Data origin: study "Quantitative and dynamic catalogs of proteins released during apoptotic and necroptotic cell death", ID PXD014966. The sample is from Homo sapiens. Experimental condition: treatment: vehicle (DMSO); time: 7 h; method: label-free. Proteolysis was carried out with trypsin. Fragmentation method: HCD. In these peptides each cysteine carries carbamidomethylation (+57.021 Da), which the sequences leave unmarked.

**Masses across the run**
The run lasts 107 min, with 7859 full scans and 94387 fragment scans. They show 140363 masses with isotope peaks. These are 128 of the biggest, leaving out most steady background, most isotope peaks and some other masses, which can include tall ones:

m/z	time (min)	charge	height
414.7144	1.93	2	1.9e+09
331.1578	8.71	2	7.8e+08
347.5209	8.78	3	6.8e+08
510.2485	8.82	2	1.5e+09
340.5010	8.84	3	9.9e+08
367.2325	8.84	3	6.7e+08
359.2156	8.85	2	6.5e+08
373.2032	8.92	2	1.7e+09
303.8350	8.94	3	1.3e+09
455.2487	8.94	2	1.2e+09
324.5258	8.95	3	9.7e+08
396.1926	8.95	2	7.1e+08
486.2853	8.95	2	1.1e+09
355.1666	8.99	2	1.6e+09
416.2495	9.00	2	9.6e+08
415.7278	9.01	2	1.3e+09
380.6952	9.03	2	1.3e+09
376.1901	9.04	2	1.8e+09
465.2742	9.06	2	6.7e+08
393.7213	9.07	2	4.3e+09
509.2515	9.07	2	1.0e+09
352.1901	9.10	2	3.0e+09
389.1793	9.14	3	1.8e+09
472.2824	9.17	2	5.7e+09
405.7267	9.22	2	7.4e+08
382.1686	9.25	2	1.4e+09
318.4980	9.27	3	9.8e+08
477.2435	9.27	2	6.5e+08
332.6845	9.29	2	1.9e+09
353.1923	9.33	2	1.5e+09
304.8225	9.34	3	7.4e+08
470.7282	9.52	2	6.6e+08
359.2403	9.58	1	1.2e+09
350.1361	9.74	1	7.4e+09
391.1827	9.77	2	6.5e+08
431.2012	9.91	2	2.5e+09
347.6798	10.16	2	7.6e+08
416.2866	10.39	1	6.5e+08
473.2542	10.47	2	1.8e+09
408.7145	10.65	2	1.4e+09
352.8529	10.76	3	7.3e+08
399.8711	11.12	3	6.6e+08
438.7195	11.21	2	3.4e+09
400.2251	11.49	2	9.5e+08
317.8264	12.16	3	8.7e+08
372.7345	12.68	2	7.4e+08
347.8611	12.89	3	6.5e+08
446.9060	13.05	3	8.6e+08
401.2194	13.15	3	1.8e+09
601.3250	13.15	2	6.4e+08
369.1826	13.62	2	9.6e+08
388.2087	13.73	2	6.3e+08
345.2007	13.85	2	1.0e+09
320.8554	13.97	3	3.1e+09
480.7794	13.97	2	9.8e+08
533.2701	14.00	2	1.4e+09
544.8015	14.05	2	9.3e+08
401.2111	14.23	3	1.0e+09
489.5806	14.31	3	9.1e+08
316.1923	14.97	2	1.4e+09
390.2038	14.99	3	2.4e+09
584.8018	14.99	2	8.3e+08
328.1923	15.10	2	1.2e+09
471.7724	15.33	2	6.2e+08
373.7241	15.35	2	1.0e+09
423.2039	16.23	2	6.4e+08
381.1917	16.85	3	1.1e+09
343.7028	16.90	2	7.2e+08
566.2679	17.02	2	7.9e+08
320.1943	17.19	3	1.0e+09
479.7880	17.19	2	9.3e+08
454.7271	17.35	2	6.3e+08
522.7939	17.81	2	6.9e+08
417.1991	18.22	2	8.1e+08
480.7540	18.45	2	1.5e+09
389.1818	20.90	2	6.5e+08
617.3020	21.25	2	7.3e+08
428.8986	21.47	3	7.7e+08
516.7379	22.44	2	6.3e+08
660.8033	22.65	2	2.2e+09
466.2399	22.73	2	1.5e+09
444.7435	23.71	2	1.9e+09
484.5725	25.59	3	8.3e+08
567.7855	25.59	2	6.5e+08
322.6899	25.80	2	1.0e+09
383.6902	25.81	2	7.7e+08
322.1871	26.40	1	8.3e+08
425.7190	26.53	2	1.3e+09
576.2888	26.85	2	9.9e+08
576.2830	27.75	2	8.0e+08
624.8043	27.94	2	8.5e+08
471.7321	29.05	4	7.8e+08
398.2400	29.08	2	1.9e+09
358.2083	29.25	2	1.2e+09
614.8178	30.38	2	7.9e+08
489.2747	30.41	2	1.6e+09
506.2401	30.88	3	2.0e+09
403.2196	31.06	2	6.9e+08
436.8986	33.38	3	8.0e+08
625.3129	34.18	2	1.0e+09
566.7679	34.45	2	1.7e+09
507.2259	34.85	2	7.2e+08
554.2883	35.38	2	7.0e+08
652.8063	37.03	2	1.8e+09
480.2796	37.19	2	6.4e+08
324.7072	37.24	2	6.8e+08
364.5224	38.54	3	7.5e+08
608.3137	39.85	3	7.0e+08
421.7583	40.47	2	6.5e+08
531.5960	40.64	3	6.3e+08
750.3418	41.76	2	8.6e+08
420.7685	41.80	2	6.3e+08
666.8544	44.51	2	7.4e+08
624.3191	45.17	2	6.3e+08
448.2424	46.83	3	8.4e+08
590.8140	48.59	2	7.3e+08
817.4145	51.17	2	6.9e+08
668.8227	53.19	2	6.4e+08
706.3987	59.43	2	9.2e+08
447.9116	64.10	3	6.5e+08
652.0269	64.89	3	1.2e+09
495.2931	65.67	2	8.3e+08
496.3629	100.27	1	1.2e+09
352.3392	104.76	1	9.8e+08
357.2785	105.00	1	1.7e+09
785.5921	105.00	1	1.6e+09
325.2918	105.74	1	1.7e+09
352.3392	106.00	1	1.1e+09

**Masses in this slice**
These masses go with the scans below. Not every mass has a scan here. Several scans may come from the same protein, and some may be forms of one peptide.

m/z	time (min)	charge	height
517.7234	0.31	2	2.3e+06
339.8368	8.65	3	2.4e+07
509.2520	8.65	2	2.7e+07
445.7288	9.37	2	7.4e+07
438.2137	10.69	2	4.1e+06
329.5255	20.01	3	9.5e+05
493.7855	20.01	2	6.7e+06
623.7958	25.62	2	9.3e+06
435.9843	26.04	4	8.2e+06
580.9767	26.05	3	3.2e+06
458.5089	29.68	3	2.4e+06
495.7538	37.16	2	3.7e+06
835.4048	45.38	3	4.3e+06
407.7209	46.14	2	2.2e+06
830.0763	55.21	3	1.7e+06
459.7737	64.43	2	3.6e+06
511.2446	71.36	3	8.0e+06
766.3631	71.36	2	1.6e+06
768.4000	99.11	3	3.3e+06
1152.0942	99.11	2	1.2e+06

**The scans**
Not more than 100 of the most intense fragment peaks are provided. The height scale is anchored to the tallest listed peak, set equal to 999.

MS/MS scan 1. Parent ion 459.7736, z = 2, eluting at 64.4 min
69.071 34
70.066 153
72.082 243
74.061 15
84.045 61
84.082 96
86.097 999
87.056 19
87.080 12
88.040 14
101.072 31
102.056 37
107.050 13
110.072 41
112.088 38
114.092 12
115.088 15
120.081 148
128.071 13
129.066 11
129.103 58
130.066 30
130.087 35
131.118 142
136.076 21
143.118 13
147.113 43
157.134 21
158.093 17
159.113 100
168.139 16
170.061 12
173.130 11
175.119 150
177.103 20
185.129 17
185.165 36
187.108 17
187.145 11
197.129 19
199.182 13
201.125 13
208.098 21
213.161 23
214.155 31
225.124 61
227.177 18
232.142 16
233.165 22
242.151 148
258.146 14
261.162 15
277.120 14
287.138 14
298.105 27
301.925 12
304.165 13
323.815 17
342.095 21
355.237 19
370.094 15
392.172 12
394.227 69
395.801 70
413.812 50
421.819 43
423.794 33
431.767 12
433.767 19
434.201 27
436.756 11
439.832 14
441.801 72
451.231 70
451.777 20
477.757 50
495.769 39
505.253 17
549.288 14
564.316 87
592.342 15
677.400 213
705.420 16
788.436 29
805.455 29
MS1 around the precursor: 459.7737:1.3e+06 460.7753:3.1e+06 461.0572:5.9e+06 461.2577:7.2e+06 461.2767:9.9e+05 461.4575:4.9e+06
Identified fragments: {"E-H2O immonium": 84.045, "L/I immonium": 86.097, "Q immonium": 101.072, "E immonium": 102.056, "R-NH3 immonium": 112.088, "F immonium": 120.081, "y1-NH3": 158.093, "y1": 175.119, "internal LI-CO": 199.182, "a2": 214.155, "b2-NH3": 225.124, "internal LI": 227.177, "internal IF-CO": 233.165, "b2": 242.151, "internal IF": 261.162, "internal FE": 277.120, "y2-NH3": 287.138, "y2": 304.165, "b3": 355.237, "y6-H2O 2+": 394.227, "y3-NH3": 434.201, "y3": 451.231, "y4": 564.316, "y5": 677.400, "y6-NH3": 788.436, "y6": 805.455}
Proposed peptide: IQLIFER 0.99
Source protein: Spliceosome associated factor 3, U4/U6 recycling protein (SART3, Q15020)

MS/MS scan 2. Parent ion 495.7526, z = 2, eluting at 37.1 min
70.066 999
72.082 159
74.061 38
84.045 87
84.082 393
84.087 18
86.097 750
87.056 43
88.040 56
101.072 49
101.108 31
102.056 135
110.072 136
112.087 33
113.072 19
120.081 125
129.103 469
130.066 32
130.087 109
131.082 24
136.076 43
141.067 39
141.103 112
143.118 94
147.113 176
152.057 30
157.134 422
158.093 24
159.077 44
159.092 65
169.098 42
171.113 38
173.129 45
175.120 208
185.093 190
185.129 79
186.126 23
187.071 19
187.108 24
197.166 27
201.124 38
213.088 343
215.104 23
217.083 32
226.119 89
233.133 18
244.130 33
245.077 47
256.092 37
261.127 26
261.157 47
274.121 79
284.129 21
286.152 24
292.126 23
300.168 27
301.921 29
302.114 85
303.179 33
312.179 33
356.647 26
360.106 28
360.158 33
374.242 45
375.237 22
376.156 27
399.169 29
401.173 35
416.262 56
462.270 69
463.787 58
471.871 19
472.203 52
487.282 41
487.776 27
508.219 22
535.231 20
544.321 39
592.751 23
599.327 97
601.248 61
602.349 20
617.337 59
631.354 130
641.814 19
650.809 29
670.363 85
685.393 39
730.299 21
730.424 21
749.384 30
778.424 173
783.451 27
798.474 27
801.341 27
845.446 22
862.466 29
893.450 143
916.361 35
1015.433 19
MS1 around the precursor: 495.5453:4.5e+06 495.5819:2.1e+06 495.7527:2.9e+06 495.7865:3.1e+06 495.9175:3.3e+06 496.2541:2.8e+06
Identified fragments: {"P immonium": 70.066, "Q-NH3 immonium": 84.045, "L/I immonium": 86.097, "D immonium": 88.040, "Q immonium": 101.072, "R-NH3 immonium": 112.087, "F immonium": 120.081, "y1-NH3": 158.093, "y1": 175.120, "a2": 185.093, "b2": 213.088, "y2-NH3": 286.152, "y2": 303.179, "b3": 360.158, "y3": 416.262, "y4": 544.321, "y5": 631.354, "y6": 778.424, "y7": 893.450}
Proposed peptide: PDFSQLQR 0.99
Source protein: Histone chaperone ASF1B (ASF1B, Q9NVP2)

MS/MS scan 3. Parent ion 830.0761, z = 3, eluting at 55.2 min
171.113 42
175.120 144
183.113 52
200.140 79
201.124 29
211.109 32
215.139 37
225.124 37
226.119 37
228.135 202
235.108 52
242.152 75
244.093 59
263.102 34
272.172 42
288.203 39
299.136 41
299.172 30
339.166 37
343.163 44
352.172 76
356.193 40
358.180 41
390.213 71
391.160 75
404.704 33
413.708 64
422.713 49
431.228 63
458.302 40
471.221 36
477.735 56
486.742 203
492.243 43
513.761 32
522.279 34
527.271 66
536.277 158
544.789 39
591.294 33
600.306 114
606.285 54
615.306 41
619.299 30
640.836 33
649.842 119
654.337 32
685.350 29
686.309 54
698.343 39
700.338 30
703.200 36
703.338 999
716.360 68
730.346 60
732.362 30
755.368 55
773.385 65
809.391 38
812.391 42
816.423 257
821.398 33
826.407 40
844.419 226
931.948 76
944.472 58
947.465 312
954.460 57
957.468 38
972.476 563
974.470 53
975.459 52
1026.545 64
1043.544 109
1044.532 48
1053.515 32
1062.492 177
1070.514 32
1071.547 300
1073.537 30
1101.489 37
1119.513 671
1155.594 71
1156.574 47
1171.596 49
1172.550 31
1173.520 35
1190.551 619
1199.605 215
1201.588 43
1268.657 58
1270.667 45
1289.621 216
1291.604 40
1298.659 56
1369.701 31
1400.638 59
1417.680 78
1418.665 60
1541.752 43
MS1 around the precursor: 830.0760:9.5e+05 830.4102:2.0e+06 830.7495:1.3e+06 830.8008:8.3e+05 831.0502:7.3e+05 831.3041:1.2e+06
Identified fragments: {"internal VA": 171.113, "y1": 175.120, "internal QV-CO": 200.140, "a2": 215.139, "b2-H2O": 225.124, "internal QV": 228.135, "internal AGD": 244.093, "internal PNS": 299.136, "internal AQV": 299.172, "internal VAGD": 343.163, "y6 2+": 352.172, "internal QVQ": 356.193, "b8-H2O 2+": 413.708, "b8 2+": 422.713, "b9-H2O 2+": 477.735, "b9 2+": 486.742, "y4": 492.243, "b10-H2O 2+": 527.271, "b10 2+": 536.277, "b11 2+": 600.306, "y5": 606.285, "b5": 615.306, "b12-H2O 2+": 640.836, "b12 2+": 649.842, "y6-NH3": 686.309, "b6-H2O": 698.343, "y13-H2O 2+": 700.338, "y6": 703.338, "b6": 716.360, "b7-H2O": 755.368, "b7": 773.385, "y7": 816.423, "b8-H2O": 826.407, "b8": 844.419, "y8": 947.465, "b9-H2O": 954.460, "b9": 972.476, "y9": 1062.492, "b10": 1071.547, "y10": 1119.513, "y11-H2O": 1172.550, "y11-NH3": 1173.520, "y11": 1190.551, "b11": 1199.605, "y12": 1289.621, "b13": 1369.701, "y13": 1417.680, "b15": 1541.752}
Proposed peptide: EIRESTGAQVQVAGDMLPNSTER 0.99
Source protein: Poly(rC)-binding protein 1 (PCBP1, Q15365) (or a close relative)

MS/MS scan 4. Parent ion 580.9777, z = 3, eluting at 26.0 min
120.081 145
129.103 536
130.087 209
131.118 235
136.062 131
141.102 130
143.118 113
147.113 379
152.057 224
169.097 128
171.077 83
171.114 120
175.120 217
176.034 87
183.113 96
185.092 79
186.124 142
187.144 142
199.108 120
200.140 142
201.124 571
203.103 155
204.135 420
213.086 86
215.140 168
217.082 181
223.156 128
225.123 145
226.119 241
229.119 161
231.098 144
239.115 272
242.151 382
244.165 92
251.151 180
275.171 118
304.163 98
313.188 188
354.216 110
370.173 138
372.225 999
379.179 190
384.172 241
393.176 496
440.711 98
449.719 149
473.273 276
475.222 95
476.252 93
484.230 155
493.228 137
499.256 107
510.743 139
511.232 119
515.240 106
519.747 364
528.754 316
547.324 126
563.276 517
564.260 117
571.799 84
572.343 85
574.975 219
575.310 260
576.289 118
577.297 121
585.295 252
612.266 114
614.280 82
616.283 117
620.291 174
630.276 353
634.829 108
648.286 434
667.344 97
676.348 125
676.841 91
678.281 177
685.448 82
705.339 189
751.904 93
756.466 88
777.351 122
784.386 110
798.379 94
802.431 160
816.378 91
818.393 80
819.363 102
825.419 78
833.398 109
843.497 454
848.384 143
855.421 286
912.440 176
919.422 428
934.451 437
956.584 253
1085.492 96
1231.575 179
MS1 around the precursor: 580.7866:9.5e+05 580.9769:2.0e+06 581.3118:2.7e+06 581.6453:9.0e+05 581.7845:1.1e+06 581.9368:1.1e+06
Identified fragments: {"y1-H2O": 129.103, "y1-NH3": 130.087, "internal PA-CO": 141.102, "y1": 147.113, "internal PA": 169.097, "internal TP-CO": 171.114, "internal LS-H2O": 183.113, "y2-H2O": 186.124, "internal TP": 199.108, "internal LS": 201.124, "y2": 204.135, "internal HL-CO": 223.156, "internal PAG": 226.119, "b2": 239.115, "internal HL": 251.151, "y3": 275.171, "y4-H2O": 354.216, "y4": 372.225, "b7-H2O 2+": 384.172, "b7 2+": 393.176, "b8-H2O 2+": 440.711, "b8 2+": 449.719, "y5": 473.273, "b9-H2O 2+": 484.230, "b5": 511.232, "b10-H2O 2+": 519.747, "b10 2+": 528.754, "y11 2+": 547.324, "y6": 572.343, "prec-H2O 3+": 574.975, "prec-H2O 3+ iso1": 575.310, "b11-H2O 2+": 576.289, "b11 2+": 585.295, "a6": 620.291, "b6-H2O": 630.276, "b12 2+": 634.829, "b6": 648.286, "b13-H2O 2+": 676.348, "b13-NH3 2+": 676.841, "y15 2+": 751.904, "y8": 756.466, "y16 2+": 802.431, "y9": 843.497, "y10": 956.584}
Proposed peptide: HTANSHHLSALVTPAGK 0.99
Source protein: Lysosome-associated membrane glycoprotein 5 (LAMP5, Q9UJQ1)
Probable co-eluting peptide: LQAAVDGPM[Oxidation]DK, 2+, precursor 580.79. Ions: b2 242.151, b3 313.188, y6 678.281, y7 777.351, y8 848.384, y9 919.422

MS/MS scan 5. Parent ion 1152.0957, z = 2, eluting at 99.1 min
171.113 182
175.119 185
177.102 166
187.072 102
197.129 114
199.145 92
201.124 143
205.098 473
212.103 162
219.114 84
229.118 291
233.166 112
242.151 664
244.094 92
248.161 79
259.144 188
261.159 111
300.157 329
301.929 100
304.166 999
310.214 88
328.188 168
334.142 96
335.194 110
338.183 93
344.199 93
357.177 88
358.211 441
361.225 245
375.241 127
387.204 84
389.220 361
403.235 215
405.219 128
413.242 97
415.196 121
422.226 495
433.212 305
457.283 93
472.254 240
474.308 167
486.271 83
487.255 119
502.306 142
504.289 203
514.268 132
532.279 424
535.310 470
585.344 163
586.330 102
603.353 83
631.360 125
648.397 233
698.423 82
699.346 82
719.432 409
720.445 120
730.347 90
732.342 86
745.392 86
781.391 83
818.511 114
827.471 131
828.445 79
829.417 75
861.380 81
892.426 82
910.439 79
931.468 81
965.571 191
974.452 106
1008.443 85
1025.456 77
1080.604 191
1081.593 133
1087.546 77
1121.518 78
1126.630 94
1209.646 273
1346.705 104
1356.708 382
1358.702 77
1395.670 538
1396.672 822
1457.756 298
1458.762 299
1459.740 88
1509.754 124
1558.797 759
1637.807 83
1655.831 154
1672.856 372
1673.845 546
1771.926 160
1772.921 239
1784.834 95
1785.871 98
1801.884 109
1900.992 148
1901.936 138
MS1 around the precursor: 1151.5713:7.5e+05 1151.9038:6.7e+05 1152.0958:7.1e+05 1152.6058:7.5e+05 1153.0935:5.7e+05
Identified fragments: {"a2": 177.102, "b2": 205.098, "y2": 248.161, "b3": 304.166, "internal VVE": 328.188, "y3": 335.194, "a4": 375.241, "b4": 403.235, "y4": 422.226, "internal DFVA": 433.212, "b5-H2O": 514.268, "b5": 532.279, "y5": 535.310, "y6-NH3": 631.360, "y6": 648.397, "y7": 719.432, "b7": 745.392, "y8": 818.511, "b8-NH3": 829.417, "y9": 965.571, "y10": 1080.604, "y11": 1209.646, "y12": 1356.708, "y13": 1457.756, "y13 iso1": 1458.762, "y14": 1558.797, "b15-H2O": 1637.807, "y15-NH3": 1655.831, "y15": 1672.856, "y15 iso1": 1673.845, "y16": 1771.926, "y16 iso1": 1772.921}
Proposed peptide: GFVVEVNTTFEDFVAIISSTK 0.99
Source protein: Pre-mRNA-processing factor 40 homolog A (PRPF40A, O75400)
Probable co-eluting peptide: GLAFIQDPDGYWIEILNPNK, 2+, precursor 1152.09. Ions: b2 171.113, b3 242.151, y2 261.159, y3 358.211, b4 389.220, y4 472.254, b5 502.306, y6 698.423, y7 827.471, y9 1126.630, y15 1801.884

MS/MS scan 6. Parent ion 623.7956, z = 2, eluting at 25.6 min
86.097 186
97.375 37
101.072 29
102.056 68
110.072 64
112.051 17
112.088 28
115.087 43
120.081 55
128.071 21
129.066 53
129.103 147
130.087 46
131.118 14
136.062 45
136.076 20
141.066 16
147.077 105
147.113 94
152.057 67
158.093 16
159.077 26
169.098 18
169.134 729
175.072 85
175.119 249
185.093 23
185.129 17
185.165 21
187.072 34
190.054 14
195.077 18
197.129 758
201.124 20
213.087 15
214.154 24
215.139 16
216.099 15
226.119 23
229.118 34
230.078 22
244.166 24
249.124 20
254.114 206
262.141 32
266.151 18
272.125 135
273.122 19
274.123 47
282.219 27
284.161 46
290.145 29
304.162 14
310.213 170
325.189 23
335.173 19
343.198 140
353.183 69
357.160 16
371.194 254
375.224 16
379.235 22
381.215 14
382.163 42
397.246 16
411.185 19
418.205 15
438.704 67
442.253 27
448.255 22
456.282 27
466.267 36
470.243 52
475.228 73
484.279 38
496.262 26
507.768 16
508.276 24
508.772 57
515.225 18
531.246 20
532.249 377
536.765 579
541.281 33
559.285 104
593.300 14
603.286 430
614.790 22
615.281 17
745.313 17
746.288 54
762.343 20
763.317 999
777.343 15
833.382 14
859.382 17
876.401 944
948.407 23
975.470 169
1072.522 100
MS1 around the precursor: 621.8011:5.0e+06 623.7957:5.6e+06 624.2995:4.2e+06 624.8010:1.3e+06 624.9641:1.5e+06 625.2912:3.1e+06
Identified fragments: {"L/I immonium": 86.097, "Q immonium": 101.072, "R-NH3 immonium": 112.088, "internal AG": 129.066, "a2": 147.077, "y1-NH3": 158.093, "internal PV-CO": 169.134, "b2": 175.072, "y1": 175.119, "internal SP": 185.093, "internal PV": 197.129, "b3-H2O": 254.114, "internal SPV-H2O": 266.151, "b3": 272.125, "y2-NH3": 273.122, "internal IC": 274.123, "internal SPV": 284.161, "y2": 290.145, "internal PVI": 310.213, "a4": 343.198, "b4-H2O": 353.183, "b4": 371.194, "y7 2+": 382.163, "internal SPVI": 397.246, "y3": 418.205, "y8 2+": 438.704, "a5": 456.282, "b5-H2O": 466.267, "internal PVIC": 470.243, "y4": 475.228, "b5": 484.279, "y5-NH3": 515.225, "y5": 532.249, "y10 2+": 536.765, "internal PVICA": 541.281, "y6": 603.286, "prec-H2O 2+": 614.790, "prec-NH3 2+": 615.281, "y7-H2O": 745.313, "y7-NH3": 746.288, "y7": 763.317, "y8-NH3": 859.382, "y8": 876.401, "y9": 975.470, "y10": 1072.522}
Proposed peptide: SSPVICAGGQDR 0.99
Source protein: Poly(rC)-binding protein 1 (PCBP1, Q15365)

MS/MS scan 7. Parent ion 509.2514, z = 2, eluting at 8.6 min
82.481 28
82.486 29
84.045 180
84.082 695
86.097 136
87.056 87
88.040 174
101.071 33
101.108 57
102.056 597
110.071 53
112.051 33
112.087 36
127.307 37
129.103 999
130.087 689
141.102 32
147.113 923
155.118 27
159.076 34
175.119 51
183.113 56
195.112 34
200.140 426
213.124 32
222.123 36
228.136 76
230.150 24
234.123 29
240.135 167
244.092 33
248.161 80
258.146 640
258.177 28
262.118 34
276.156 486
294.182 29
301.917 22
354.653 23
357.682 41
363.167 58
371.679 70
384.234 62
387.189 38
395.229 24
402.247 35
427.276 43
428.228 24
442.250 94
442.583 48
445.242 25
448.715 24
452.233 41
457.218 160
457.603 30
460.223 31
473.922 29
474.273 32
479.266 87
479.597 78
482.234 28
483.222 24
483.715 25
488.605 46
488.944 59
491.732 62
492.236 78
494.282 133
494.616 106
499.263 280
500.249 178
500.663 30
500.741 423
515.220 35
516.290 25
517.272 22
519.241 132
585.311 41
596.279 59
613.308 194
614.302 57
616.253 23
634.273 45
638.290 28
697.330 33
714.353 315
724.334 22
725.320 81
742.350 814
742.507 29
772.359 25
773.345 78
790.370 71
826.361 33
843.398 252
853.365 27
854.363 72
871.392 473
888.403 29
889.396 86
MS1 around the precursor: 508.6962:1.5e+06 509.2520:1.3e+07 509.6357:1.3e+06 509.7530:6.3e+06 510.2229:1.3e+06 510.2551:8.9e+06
Identified fragments: {"E-H2O immonium": 84.045, "K-NH3 immonium": 84.082, "L/I immonium": 86.097, "a1": 87.056, "D immonium": 88.040, "K immonium": 101.108, "E immonium": 102.056, "R-NH3 immonium": 112.087, "y1-H2O": 129.103, "y1-NH3": 130.087, "y1": 147.113, "a2": 200.140, "b2": 228.136, "internal NE": 244.092, "y2-H2O": 258.146, "y2": 276.156, "b6-NH3 2+": 363.167, "b6 2+": 371.679, "b3": 384.234, "y3-H2O": 387.189, "y7 2+": 452.233, "b4-NH3": 482.234, "b4": 499.263, "prec-H2O 2+": 500.249, "prec-NH3 2+": 500.741, "internal RDNE": 515.220, "y4": 519.241, "a5": 585.311, "b5-NH3": 596.279, "b5": 613.308, "y5-H2O": 616.253, "y5": 634.273, "a6": 714.353, "b6-H2O": 724.334, "b6-NH3": 725.320, "b6": 742.350, "y6-H2O": 772.359, "y6-NH3": 773.345, "y6": 790.370, "a7": 843.398, "b7-NH3": 854.363, "b7": 871.392}
Proposed peptide: NIRDNEEK 0.99
Source protein: Transportin-1 (TNPO1, Q92973) (or a close relative)

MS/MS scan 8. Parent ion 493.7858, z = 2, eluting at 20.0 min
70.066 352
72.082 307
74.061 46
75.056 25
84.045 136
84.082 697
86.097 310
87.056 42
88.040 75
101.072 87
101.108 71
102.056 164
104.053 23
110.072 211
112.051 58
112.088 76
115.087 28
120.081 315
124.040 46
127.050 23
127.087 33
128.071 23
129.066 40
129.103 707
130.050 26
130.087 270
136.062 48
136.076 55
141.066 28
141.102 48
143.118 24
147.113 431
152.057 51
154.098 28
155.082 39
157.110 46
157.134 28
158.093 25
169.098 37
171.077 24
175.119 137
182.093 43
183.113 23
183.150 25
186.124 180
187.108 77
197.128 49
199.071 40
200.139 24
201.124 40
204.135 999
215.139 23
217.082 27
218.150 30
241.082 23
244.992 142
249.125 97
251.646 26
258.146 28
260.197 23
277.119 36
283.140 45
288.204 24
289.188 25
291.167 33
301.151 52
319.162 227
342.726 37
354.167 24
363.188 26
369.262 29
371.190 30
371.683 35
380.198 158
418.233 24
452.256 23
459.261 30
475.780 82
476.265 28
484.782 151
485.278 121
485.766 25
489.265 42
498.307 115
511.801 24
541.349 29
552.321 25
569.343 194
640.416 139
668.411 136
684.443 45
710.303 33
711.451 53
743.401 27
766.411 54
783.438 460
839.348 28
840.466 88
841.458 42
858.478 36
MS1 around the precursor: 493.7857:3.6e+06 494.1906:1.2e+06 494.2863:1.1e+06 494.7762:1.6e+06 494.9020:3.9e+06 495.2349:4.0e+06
Identified fragments: {"V immonium": 72.082, "E-H2O immonium": 84.045, "K-NH3 immonium": 84.082, "L/I immonium": 86.097, "D immonium": 88.040, "K immonium": 101.108, "E immonium": 102.056, "R-NH3 immonium": 112.088, "y1-H2O": 129.103, "y1-NH3": 130.087, "y1": 147.113, "y2-H2O": 186.124, "y2-NH3": 187.108, "y2": 204.135, "y3-H2O": 301.151, "y3": 319.162, "b3": 369.262, "y4": 418.233, "prec-H2O 2+": 484.782, "prec-NH3 2+": 485.278, "y5": 489.265, "b4": 498.307, "a5": 541.349, "b5-NH3": 552.321, "b5": 569.343, "a6": 640.416, "b6": 668.411, "b7-NH3": 766.411, "b7": 783.438, "b8": 840.466}
Proposed peptide: RLVEAVDGK 0.99
Source protein: Procollagen galactosyltransferase 1 (COLGALT1, Q8NBJ5)

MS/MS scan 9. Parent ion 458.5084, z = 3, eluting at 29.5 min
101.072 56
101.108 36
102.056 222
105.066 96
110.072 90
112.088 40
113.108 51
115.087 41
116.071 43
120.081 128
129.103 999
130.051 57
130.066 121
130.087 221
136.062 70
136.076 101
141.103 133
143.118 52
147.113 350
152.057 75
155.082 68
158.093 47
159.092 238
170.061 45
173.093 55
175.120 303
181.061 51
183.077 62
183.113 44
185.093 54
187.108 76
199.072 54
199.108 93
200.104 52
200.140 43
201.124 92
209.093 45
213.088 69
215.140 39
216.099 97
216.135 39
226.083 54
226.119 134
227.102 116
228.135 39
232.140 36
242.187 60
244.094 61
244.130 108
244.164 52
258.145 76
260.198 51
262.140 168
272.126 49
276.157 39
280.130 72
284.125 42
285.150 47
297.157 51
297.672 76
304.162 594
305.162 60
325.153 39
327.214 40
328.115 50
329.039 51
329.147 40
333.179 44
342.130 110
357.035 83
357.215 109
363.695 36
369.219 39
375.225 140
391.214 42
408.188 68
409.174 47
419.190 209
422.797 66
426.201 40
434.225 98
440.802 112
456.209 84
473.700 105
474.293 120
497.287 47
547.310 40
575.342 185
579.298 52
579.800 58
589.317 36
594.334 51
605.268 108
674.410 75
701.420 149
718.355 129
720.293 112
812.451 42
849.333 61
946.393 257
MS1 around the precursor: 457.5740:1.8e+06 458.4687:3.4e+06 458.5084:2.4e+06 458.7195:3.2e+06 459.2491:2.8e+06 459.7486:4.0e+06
Identified fragments: no ion series assigned
Proposed peptide: not identified

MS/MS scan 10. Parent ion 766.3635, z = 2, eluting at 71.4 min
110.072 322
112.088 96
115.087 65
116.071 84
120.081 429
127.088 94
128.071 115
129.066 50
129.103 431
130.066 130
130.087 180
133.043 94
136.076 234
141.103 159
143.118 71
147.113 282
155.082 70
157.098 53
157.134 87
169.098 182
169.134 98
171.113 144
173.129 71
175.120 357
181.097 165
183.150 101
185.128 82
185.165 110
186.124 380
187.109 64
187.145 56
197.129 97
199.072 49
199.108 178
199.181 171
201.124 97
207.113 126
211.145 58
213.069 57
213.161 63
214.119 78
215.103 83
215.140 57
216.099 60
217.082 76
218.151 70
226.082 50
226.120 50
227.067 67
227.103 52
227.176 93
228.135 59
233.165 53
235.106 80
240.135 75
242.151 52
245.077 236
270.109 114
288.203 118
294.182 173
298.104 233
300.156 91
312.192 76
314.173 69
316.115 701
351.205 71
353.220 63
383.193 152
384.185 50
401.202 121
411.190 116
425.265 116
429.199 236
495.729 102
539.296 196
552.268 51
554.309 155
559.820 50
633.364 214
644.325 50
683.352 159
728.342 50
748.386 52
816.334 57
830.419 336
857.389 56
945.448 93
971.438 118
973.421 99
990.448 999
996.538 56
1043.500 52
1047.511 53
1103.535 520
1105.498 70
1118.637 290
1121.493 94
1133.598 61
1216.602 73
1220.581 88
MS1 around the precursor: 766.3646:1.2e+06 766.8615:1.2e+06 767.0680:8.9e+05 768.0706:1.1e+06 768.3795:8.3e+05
Identified fragments: {"H immonium": 110.072, "R-NH3 immonium": 112.088, "F immonium": 120.081, "C(cam) immonium": 133.043, "internal AL-CO": 157.134, "y1": 175.120, "internal AL": 185.128, "internal LI-CO": 199.181, "a2": 217.082, "b2-H2O": 227.067, "internal LI": 227.176, "b2": 245.077, "y2": 288.203, "b3-H2O": 298.104, "internal DAL": 300.156, "b3": 316.115, "a4": 401.202, "b4-H2O": 411.190, "y3": 425.265, "b4": 429.199, "y7 2+": 495.729, "y8 2+": 552.268, "y4": 554.309, "y10 2+": 644.325, "y5": 683.352, "y6": 830.419, "y7-NH3": 973.421, "y7": 990.448, "y8": 1103.535, "y9": 1216.602}
Proposed peptide: EDALICFEEHIR 0.99
Source protein: Pre-mRNA-processing factor 40 homolog A (PRPF40A, O75400) (or a close relative)

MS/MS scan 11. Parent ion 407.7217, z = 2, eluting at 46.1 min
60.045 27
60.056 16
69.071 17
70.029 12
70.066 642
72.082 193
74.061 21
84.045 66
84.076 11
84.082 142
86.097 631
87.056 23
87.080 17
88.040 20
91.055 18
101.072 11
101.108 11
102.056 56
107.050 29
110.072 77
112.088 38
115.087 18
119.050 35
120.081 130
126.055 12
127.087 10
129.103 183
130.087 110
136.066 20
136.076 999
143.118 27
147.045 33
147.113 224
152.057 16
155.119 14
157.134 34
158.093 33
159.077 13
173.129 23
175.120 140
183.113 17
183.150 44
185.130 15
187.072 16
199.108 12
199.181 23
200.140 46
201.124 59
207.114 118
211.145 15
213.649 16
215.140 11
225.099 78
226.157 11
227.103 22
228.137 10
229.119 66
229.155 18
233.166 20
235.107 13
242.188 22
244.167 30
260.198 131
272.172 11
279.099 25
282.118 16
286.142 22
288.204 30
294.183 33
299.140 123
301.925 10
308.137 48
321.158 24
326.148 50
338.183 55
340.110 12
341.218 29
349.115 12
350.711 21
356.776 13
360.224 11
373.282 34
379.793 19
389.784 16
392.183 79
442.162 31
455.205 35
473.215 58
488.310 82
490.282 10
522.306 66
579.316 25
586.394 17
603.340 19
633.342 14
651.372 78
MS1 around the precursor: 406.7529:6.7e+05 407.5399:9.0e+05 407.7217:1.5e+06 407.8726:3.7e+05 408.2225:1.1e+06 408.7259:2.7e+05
Identified fragments: no ion series assigned
Proposed peptide: not identified

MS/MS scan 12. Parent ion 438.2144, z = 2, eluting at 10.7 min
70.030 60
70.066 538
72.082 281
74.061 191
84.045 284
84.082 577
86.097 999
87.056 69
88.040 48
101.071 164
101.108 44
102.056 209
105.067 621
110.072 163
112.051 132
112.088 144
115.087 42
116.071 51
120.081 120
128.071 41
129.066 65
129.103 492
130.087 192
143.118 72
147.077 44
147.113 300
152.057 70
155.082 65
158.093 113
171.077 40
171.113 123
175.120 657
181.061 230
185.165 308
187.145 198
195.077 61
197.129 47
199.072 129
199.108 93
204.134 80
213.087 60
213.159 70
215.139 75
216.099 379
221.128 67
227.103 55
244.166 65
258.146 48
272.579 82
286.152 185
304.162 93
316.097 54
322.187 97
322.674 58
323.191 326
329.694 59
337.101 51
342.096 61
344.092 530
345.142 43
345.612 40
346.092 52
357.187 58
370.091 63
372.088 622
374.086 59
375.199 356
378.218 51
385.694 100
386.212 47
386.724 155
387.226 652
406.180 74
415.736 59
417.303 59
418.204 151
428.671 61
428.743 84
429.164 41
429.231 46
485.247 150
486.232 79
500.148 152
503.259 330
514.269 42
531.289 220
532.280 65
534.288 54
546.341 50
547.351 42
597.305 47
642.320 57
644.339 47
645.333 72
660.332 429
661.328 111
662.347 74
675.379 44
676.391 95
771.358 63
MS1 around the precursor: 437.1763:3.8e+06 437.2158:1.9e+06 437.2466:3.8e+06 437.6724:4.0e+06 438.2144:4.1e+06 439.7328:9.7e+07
Identified fragments: {"E-H2O immonium": 84.045, "L/I immonium": 86.097, "N immonium": 87.056, "Q immonium": 101.071, "E immonium": 102.056, "R-NH3 immonium": 112.088, "y1-NH3": 158.093, "y1": 175.120, "b2-NH3": 199.072, "b2": 216.099, "y2-H2O": 286.152, "y2": 304.162, "b3": 345.142, "y6-H2O 2+": 385.694, "y3": 418.204, "y4-NH3": 514.269, "y4": 531.289, "y5-H2O": 642.320, "y5": 660.332, "y6-NH3": 771.358}
Proposed peptide: SQELNER 0.98
Source protein: Low affinity immunoglobulin epsilon Fc receptor (FCER2, P06734)

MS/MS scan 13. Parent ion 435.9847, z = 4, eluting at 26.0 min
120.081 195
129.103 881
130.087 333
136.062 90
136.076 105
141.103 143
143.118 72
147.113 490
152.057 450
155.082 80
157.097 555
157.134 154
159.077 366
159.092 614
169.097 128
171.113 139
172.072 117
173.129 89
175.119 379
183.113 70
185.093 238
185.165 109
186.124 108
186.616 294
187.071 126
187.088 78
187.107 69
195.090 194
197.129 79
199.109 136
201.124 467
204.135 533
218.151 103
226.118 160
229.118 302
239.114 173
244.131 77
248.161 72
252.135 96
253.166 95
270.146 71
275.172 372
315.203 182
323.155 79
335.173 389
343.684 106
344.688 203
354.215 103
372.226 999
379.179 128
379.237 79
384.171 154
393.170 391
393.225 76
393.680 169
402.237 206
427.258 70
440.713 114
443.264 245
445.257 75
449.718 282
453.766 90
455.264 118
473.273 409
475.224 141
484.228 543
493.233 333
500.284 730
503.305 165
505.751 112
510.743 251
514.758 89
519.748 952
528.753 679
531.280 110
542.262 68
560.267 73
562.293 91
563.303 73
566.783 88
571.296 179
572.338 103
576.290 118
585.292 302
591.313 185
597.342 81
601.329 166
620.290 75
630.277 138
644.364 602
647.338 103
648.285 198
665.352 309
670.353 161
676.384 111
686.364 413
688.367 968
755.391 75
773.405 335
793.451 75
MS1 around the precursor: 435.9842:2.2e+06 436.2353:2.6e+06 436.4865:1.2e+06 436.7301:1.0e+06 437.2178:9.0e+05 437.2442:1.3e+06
Same neutral mass as scan 4, at another charge and at about the same time. The peaks in common include that scan's b10 2+, b11 2+, y1, y2, y3, y4, y5 and y6.
Identified fragments: {"y1-H2O": 129.103, "y1-NH3": 130.087, "y1": 147.113, "y2-H2O": 186.124, "y4 2+": 186.616, "y2-NH3": 187.107, "y2": 204.135, "internal PAG": 226.118, "b2": 239.114, "internal TPA-H2O": 252.135, "internal TPA": 270.146, "y3": 275.172, "y4-H2O": 354.215, "y4": 372.226, "b7-H2O 2+": 384.171, "b8-H2O 2+": 440.713, "b8 2+": 449.718, "y5-H2O": 455.264, "y5": 473.273, "b9-H2O 2+": 484.228, "b9 2+": 493.233, "b10-H2O 2+": 519.748, "b10 2+": 528.753, "y6": 572.338, "b11-H2O 2+": 576.290, "b11 2+": 585.292, "a6": 620.290, "b6-H2O": 630.277, "b6": 648.285}
Proposed peptide: HTANSHHLSALVTPAGK 0.99
Source protein: Lysosome-associated membrane glycoprotein 5 (LAMP5, Q9UJQ1)

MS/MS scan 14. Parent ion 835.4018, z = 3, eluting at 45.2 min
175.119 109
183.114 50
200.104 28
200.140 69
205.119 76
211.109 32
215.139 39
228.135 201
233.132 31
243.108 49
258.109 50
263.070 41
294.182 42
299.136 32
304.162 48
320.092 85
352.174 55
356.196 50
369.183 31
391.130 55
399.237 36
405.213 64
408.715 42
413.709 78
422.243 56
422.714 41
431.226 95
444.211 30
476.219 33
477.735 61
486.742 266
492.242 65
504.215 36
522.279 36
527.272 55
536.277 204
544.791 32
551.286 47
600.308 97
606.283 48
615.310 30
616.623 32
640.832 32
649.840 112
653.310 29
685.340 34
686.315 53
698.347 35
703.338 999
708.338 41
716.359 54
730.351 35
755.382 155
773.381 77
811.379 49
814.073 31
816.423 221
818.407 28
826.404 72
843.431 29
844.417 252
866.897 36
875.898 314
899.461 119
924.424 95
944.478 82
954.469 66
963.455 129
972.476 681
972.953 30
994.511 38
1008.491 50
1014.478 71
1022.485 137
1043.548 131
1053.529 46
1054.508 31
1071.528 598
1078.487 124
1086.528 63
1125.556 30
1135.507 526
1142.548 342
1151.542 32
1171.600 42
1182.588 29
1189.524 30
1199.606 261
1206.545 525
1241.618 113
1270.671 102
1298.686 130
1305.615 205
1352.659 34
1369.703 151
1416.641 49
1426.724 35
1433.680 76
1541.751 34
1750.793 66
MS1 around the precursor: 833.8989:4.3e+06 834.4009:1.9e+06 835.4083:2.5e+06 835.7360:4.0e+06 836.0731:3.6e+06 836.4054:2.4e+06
Compared with scan 3, this peptide measures about 15.98 Da heavier. Recurring here: scan 3's b13, b15, y1, y4, y5, y6, y6 2+ and y7. Moved by the same mass: scan 3's y8 to 963.455, y9 to 1078.487, y10 to 1135.507, y11 to 1206.545, y12 to 1305.615.
Identified fragments: {"y1": 175.119, "internal AQ": 200.104, "internal QV-CO": 200.140, "a2": 215.139, "internal QV": 228.135, "internal DM[Oxidation]": 263.070, "internal PNS": 299.136, "y2": 304.162, "internal GDM[Oxidation]": 320.092, "y6 2+": 352.174, "internal QVQ": 356.196, "internal AGDM[Oxidation]": 391.130, "b3": 399.237, "y3": 405.213, "y7 2+": 408.715, "b8-H2O 2+": 413.709, "b8 2+": 422.714, "b9-H2O 2+": 477.735, "b9 2+": 486.742, "y4": 492.242, "b10-H2O 2+": 527.272, "b10 2+": 536.277, "b11 2+": 600.308, "y5": 606.283, "b5": 615.310, "b12-H2O 2+": 640.832, "b12 2+": 649.840, "y12 2+": 653.310, "y6-NH3": 686.315, "b6-H2O": 698.347, "y6": 703.338, "y13-H2O 2+": 708.338, "b6": 716.359, "b7": 773.381, "prec-CH4SO 3+": 814.073, "y7": 816.423, "b8-H2O": 826.404, "b8": 844.417, "y8-CH4SO": 899.461, "a9": 944.478, "b9-H2O": 954.469, "y8": 963.455, "b9": 972.476, "b10-H2O": 1053.529, "y9": 1078.487, "y10": 1135.507, "y11-CH4SO": 1142.548, "b11-NH3": 1182.588, "y11-NH3": 1189.524, "b11": 1199.606, "y11": 1206.545, "y12-CH4SO": 1241.618, "y12": 1305.615, "b13": 1369.703, "y13-NH3": 1416.641, "b14": 1426.724, "y13": 1433.680, "b15": 1541.751}
Proposed peptide: EIRESTGAQVQVAGDM[Oxidation]LPNSTER 0.90
Source protein: Poly(rC)-binding protein 1 (PCBP1, Q15365) (or a close relative)

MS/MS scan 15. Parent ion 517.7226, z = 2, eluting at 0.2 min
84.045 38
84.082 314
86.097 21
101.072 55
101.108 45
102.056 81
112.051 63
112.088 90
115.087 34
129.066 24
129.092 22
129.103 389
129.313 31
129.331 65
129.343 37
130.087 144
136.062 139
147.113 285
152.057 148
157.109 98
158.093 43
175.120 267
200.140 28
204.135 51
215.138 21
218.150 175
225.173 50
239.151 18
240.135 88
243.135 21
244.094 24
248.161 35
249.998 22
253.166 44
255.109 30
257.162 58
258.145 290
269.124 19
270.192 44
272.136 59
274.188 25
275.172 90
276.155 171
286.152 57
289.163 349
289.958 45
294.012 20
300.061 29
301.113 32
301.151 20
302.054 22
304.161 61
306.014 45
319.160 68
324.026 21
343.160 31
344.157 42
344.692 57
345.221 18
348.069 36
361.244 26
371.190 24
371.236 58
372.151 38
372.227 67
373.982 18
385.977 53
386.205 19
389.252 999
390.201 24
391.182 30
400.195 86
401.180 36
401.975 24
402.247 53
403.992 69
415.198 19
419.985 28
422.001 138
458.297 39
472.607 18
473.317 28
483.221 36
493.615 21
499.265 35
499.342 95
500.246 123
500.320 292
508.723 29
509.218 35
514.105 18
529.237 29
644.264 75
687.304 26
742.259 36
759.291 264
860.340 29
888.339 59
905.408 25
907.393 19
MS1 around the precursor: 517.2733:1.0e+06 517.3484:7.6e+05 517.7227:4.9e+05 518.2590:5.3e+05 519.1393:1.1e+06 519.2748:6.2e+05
Identified fragments: {"E-H2O immonium": 84.045, "K-NH3 immonium": 84.082, "K immonium": 101.108, "E immonium": 102.056, "R-NH3 immonium": 112.088, "y1-H2O": 129.103, "y1-NH3": 130.087, "y1": 147.113, "y2-H2O": 258.145, "y2": 276.155, "y3": 391.182, "b4": 400.195, "prec-H2O 2+": 508.723, "b5": 529.237, "b6": 644.264, "b7-NH3": 742.259, "b7": 759.291, "a8": 860.340, "b8": 888.339}
Proposed peptide: RGADEDDEK 0.99
Source protein: Spliceosome associated factor 3, U4/U6 recycling protein (SART3, Q15020)

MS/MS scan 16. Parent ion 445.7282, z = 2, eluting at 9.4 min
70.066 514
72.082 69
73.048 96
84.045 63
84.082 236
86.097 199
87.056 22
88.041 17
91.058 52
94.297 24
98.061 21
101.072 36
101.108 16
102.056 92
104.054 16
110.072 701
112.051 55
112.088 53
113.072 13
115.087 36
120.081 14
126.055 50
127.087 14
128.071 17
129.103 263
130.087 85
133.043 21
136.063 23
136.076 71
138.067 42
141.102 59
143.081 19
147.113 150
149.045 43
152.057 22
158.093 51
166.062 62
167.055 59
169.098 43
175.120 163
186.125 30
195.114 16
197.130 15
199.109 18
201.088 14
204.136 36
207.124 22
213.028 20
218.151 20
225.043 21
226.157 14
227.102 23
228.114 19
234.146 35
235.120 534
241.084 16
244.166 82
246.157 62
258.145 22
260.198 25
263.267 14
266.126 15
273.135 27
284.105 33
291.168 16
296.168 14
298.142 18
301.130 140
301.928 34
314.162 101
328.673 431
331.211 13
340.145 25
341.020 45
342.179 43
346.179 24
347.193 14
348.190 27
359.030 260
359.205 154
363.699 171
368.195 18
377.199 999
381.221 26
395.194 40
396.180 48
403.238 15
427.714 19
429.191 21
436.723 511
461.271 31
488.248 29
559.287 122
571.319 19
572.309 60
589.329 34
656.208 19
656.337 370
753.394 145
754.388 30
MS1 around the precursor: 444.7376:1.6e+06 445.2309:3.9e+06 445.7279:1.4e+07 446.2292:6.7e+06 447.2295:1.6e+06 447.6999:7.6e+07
Identified fragments: {"P immonium": 70.066, "E-H2O immonium": 84.045, "E immonium": 102.056, "H immonium": 110.072, "R-NH3 immonium": 112.088, "internal PA-CO": 141.102, "y1-NH3": 158.093, "internal PA": 169.098, "y1": 175.120, "internal PP": 195.114, "internal EP-CO": 199.109, "internal AE": 201.088, "a2": 207.124, "internal EP": 227.102, "b2": 235.120, "internal PAE": 298.142, "b3-H2O": 314.162, "y6 2+": 328.673, "y3-NH3": 342.179, "y3": 359.205, "y7-H2O 2+": 368.195, "y7 2+": 377.199, "internal PPAE": 395.194, "prec-H2O 2+": 436.723, "y4": 488.248, "y5": 559.287, "y6": 656.337, "y7": 753.394}
Proposed peptide: HPPAEPSR 0.99
Source protein: Procollagen galactosyltransferase 1 (COLGALT1, Q8NBJ5)

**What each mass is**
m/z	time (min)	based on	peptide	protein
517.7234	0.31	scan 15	RGADEDDEK	SART3
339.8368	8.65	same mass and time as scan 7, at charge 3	NIRDNEEK	TNPO1 (or a close relative)
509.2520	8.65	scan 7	NIRDNEEK	TNPO1 (or a close relative)
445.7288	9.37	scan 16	HPPAEPSR	COLGALT1
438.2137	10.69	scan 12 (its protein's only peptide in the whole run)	SQELNER	FCER2 (rests on one peptide)
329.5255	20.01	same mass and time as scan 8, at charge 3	RLVEAVDGK	COLGALT1
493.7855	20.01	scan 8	RLVEAVDGK	COLGALT1
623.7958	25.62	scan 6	SSPVICAGGQDR	PCBP1
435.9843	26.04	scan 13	HTANSHHLSALVTPAGK	LAMP5
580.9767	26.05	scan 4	HTANSHHLSALVTPAGK	LAMP5
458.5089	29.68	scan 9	unknown	-
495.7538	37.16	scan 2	PDFSQLQR	ASF1B
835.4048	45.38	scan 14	EIRESTGAQVQVAGDM[Oxidation]LPNSTER	PCBP1 (or a close relative)
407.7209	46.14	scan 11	unknown	-
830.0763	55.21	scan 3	EIRESTGAQVQVAGDMLPNSTER	PCBP1 (or a close relative)
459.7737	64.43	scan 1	IQLIFER	SART3
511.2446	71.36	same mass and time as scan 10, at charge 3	EDALICFEEHIR	PRPF40A (or a close relative)
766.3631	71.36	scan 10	EDALICFEEHIR	PRPF40A (or a close relative)
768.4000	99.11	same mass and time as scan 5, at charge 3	GFVVEVNTTFEDFVAIISSTK	PRPF40A
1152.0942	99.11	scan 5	GFVVEVNTTFEDFVAIISSTK	PRPF40A

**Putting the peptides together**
- Scans 1 and 15: 2 peptides of Spliceosome associated factor 3, U4/U6 recycling protein (SART3, Q15020). These scans cover residues 329-335 and 623-631 of its 963 residues.
- Scans 3, 6 and 14: 2 peptides of Poly(rC)-binding protein 1 (PCBP1, Q15365). These scans cover residues 122-144 and 189-200 of its 356 residues. 1 of the peptides could also come from a close relative.
- Scans 5 and 10: 2 peptides of Pre-mRNA-processing factor 40 homolog A (PRPF40A, O75400). These scans cover residues 575-586 and 687-707 of its 957 residues. 1 of the peptides could also come from a close relative.
- Scans 8 and 16: 2 peptides of Procollagen galactosyltransferase 1 (COLGALT1, Q8NBJ5). These scans cover residues 319-326 and 370-378 of its 622 residues.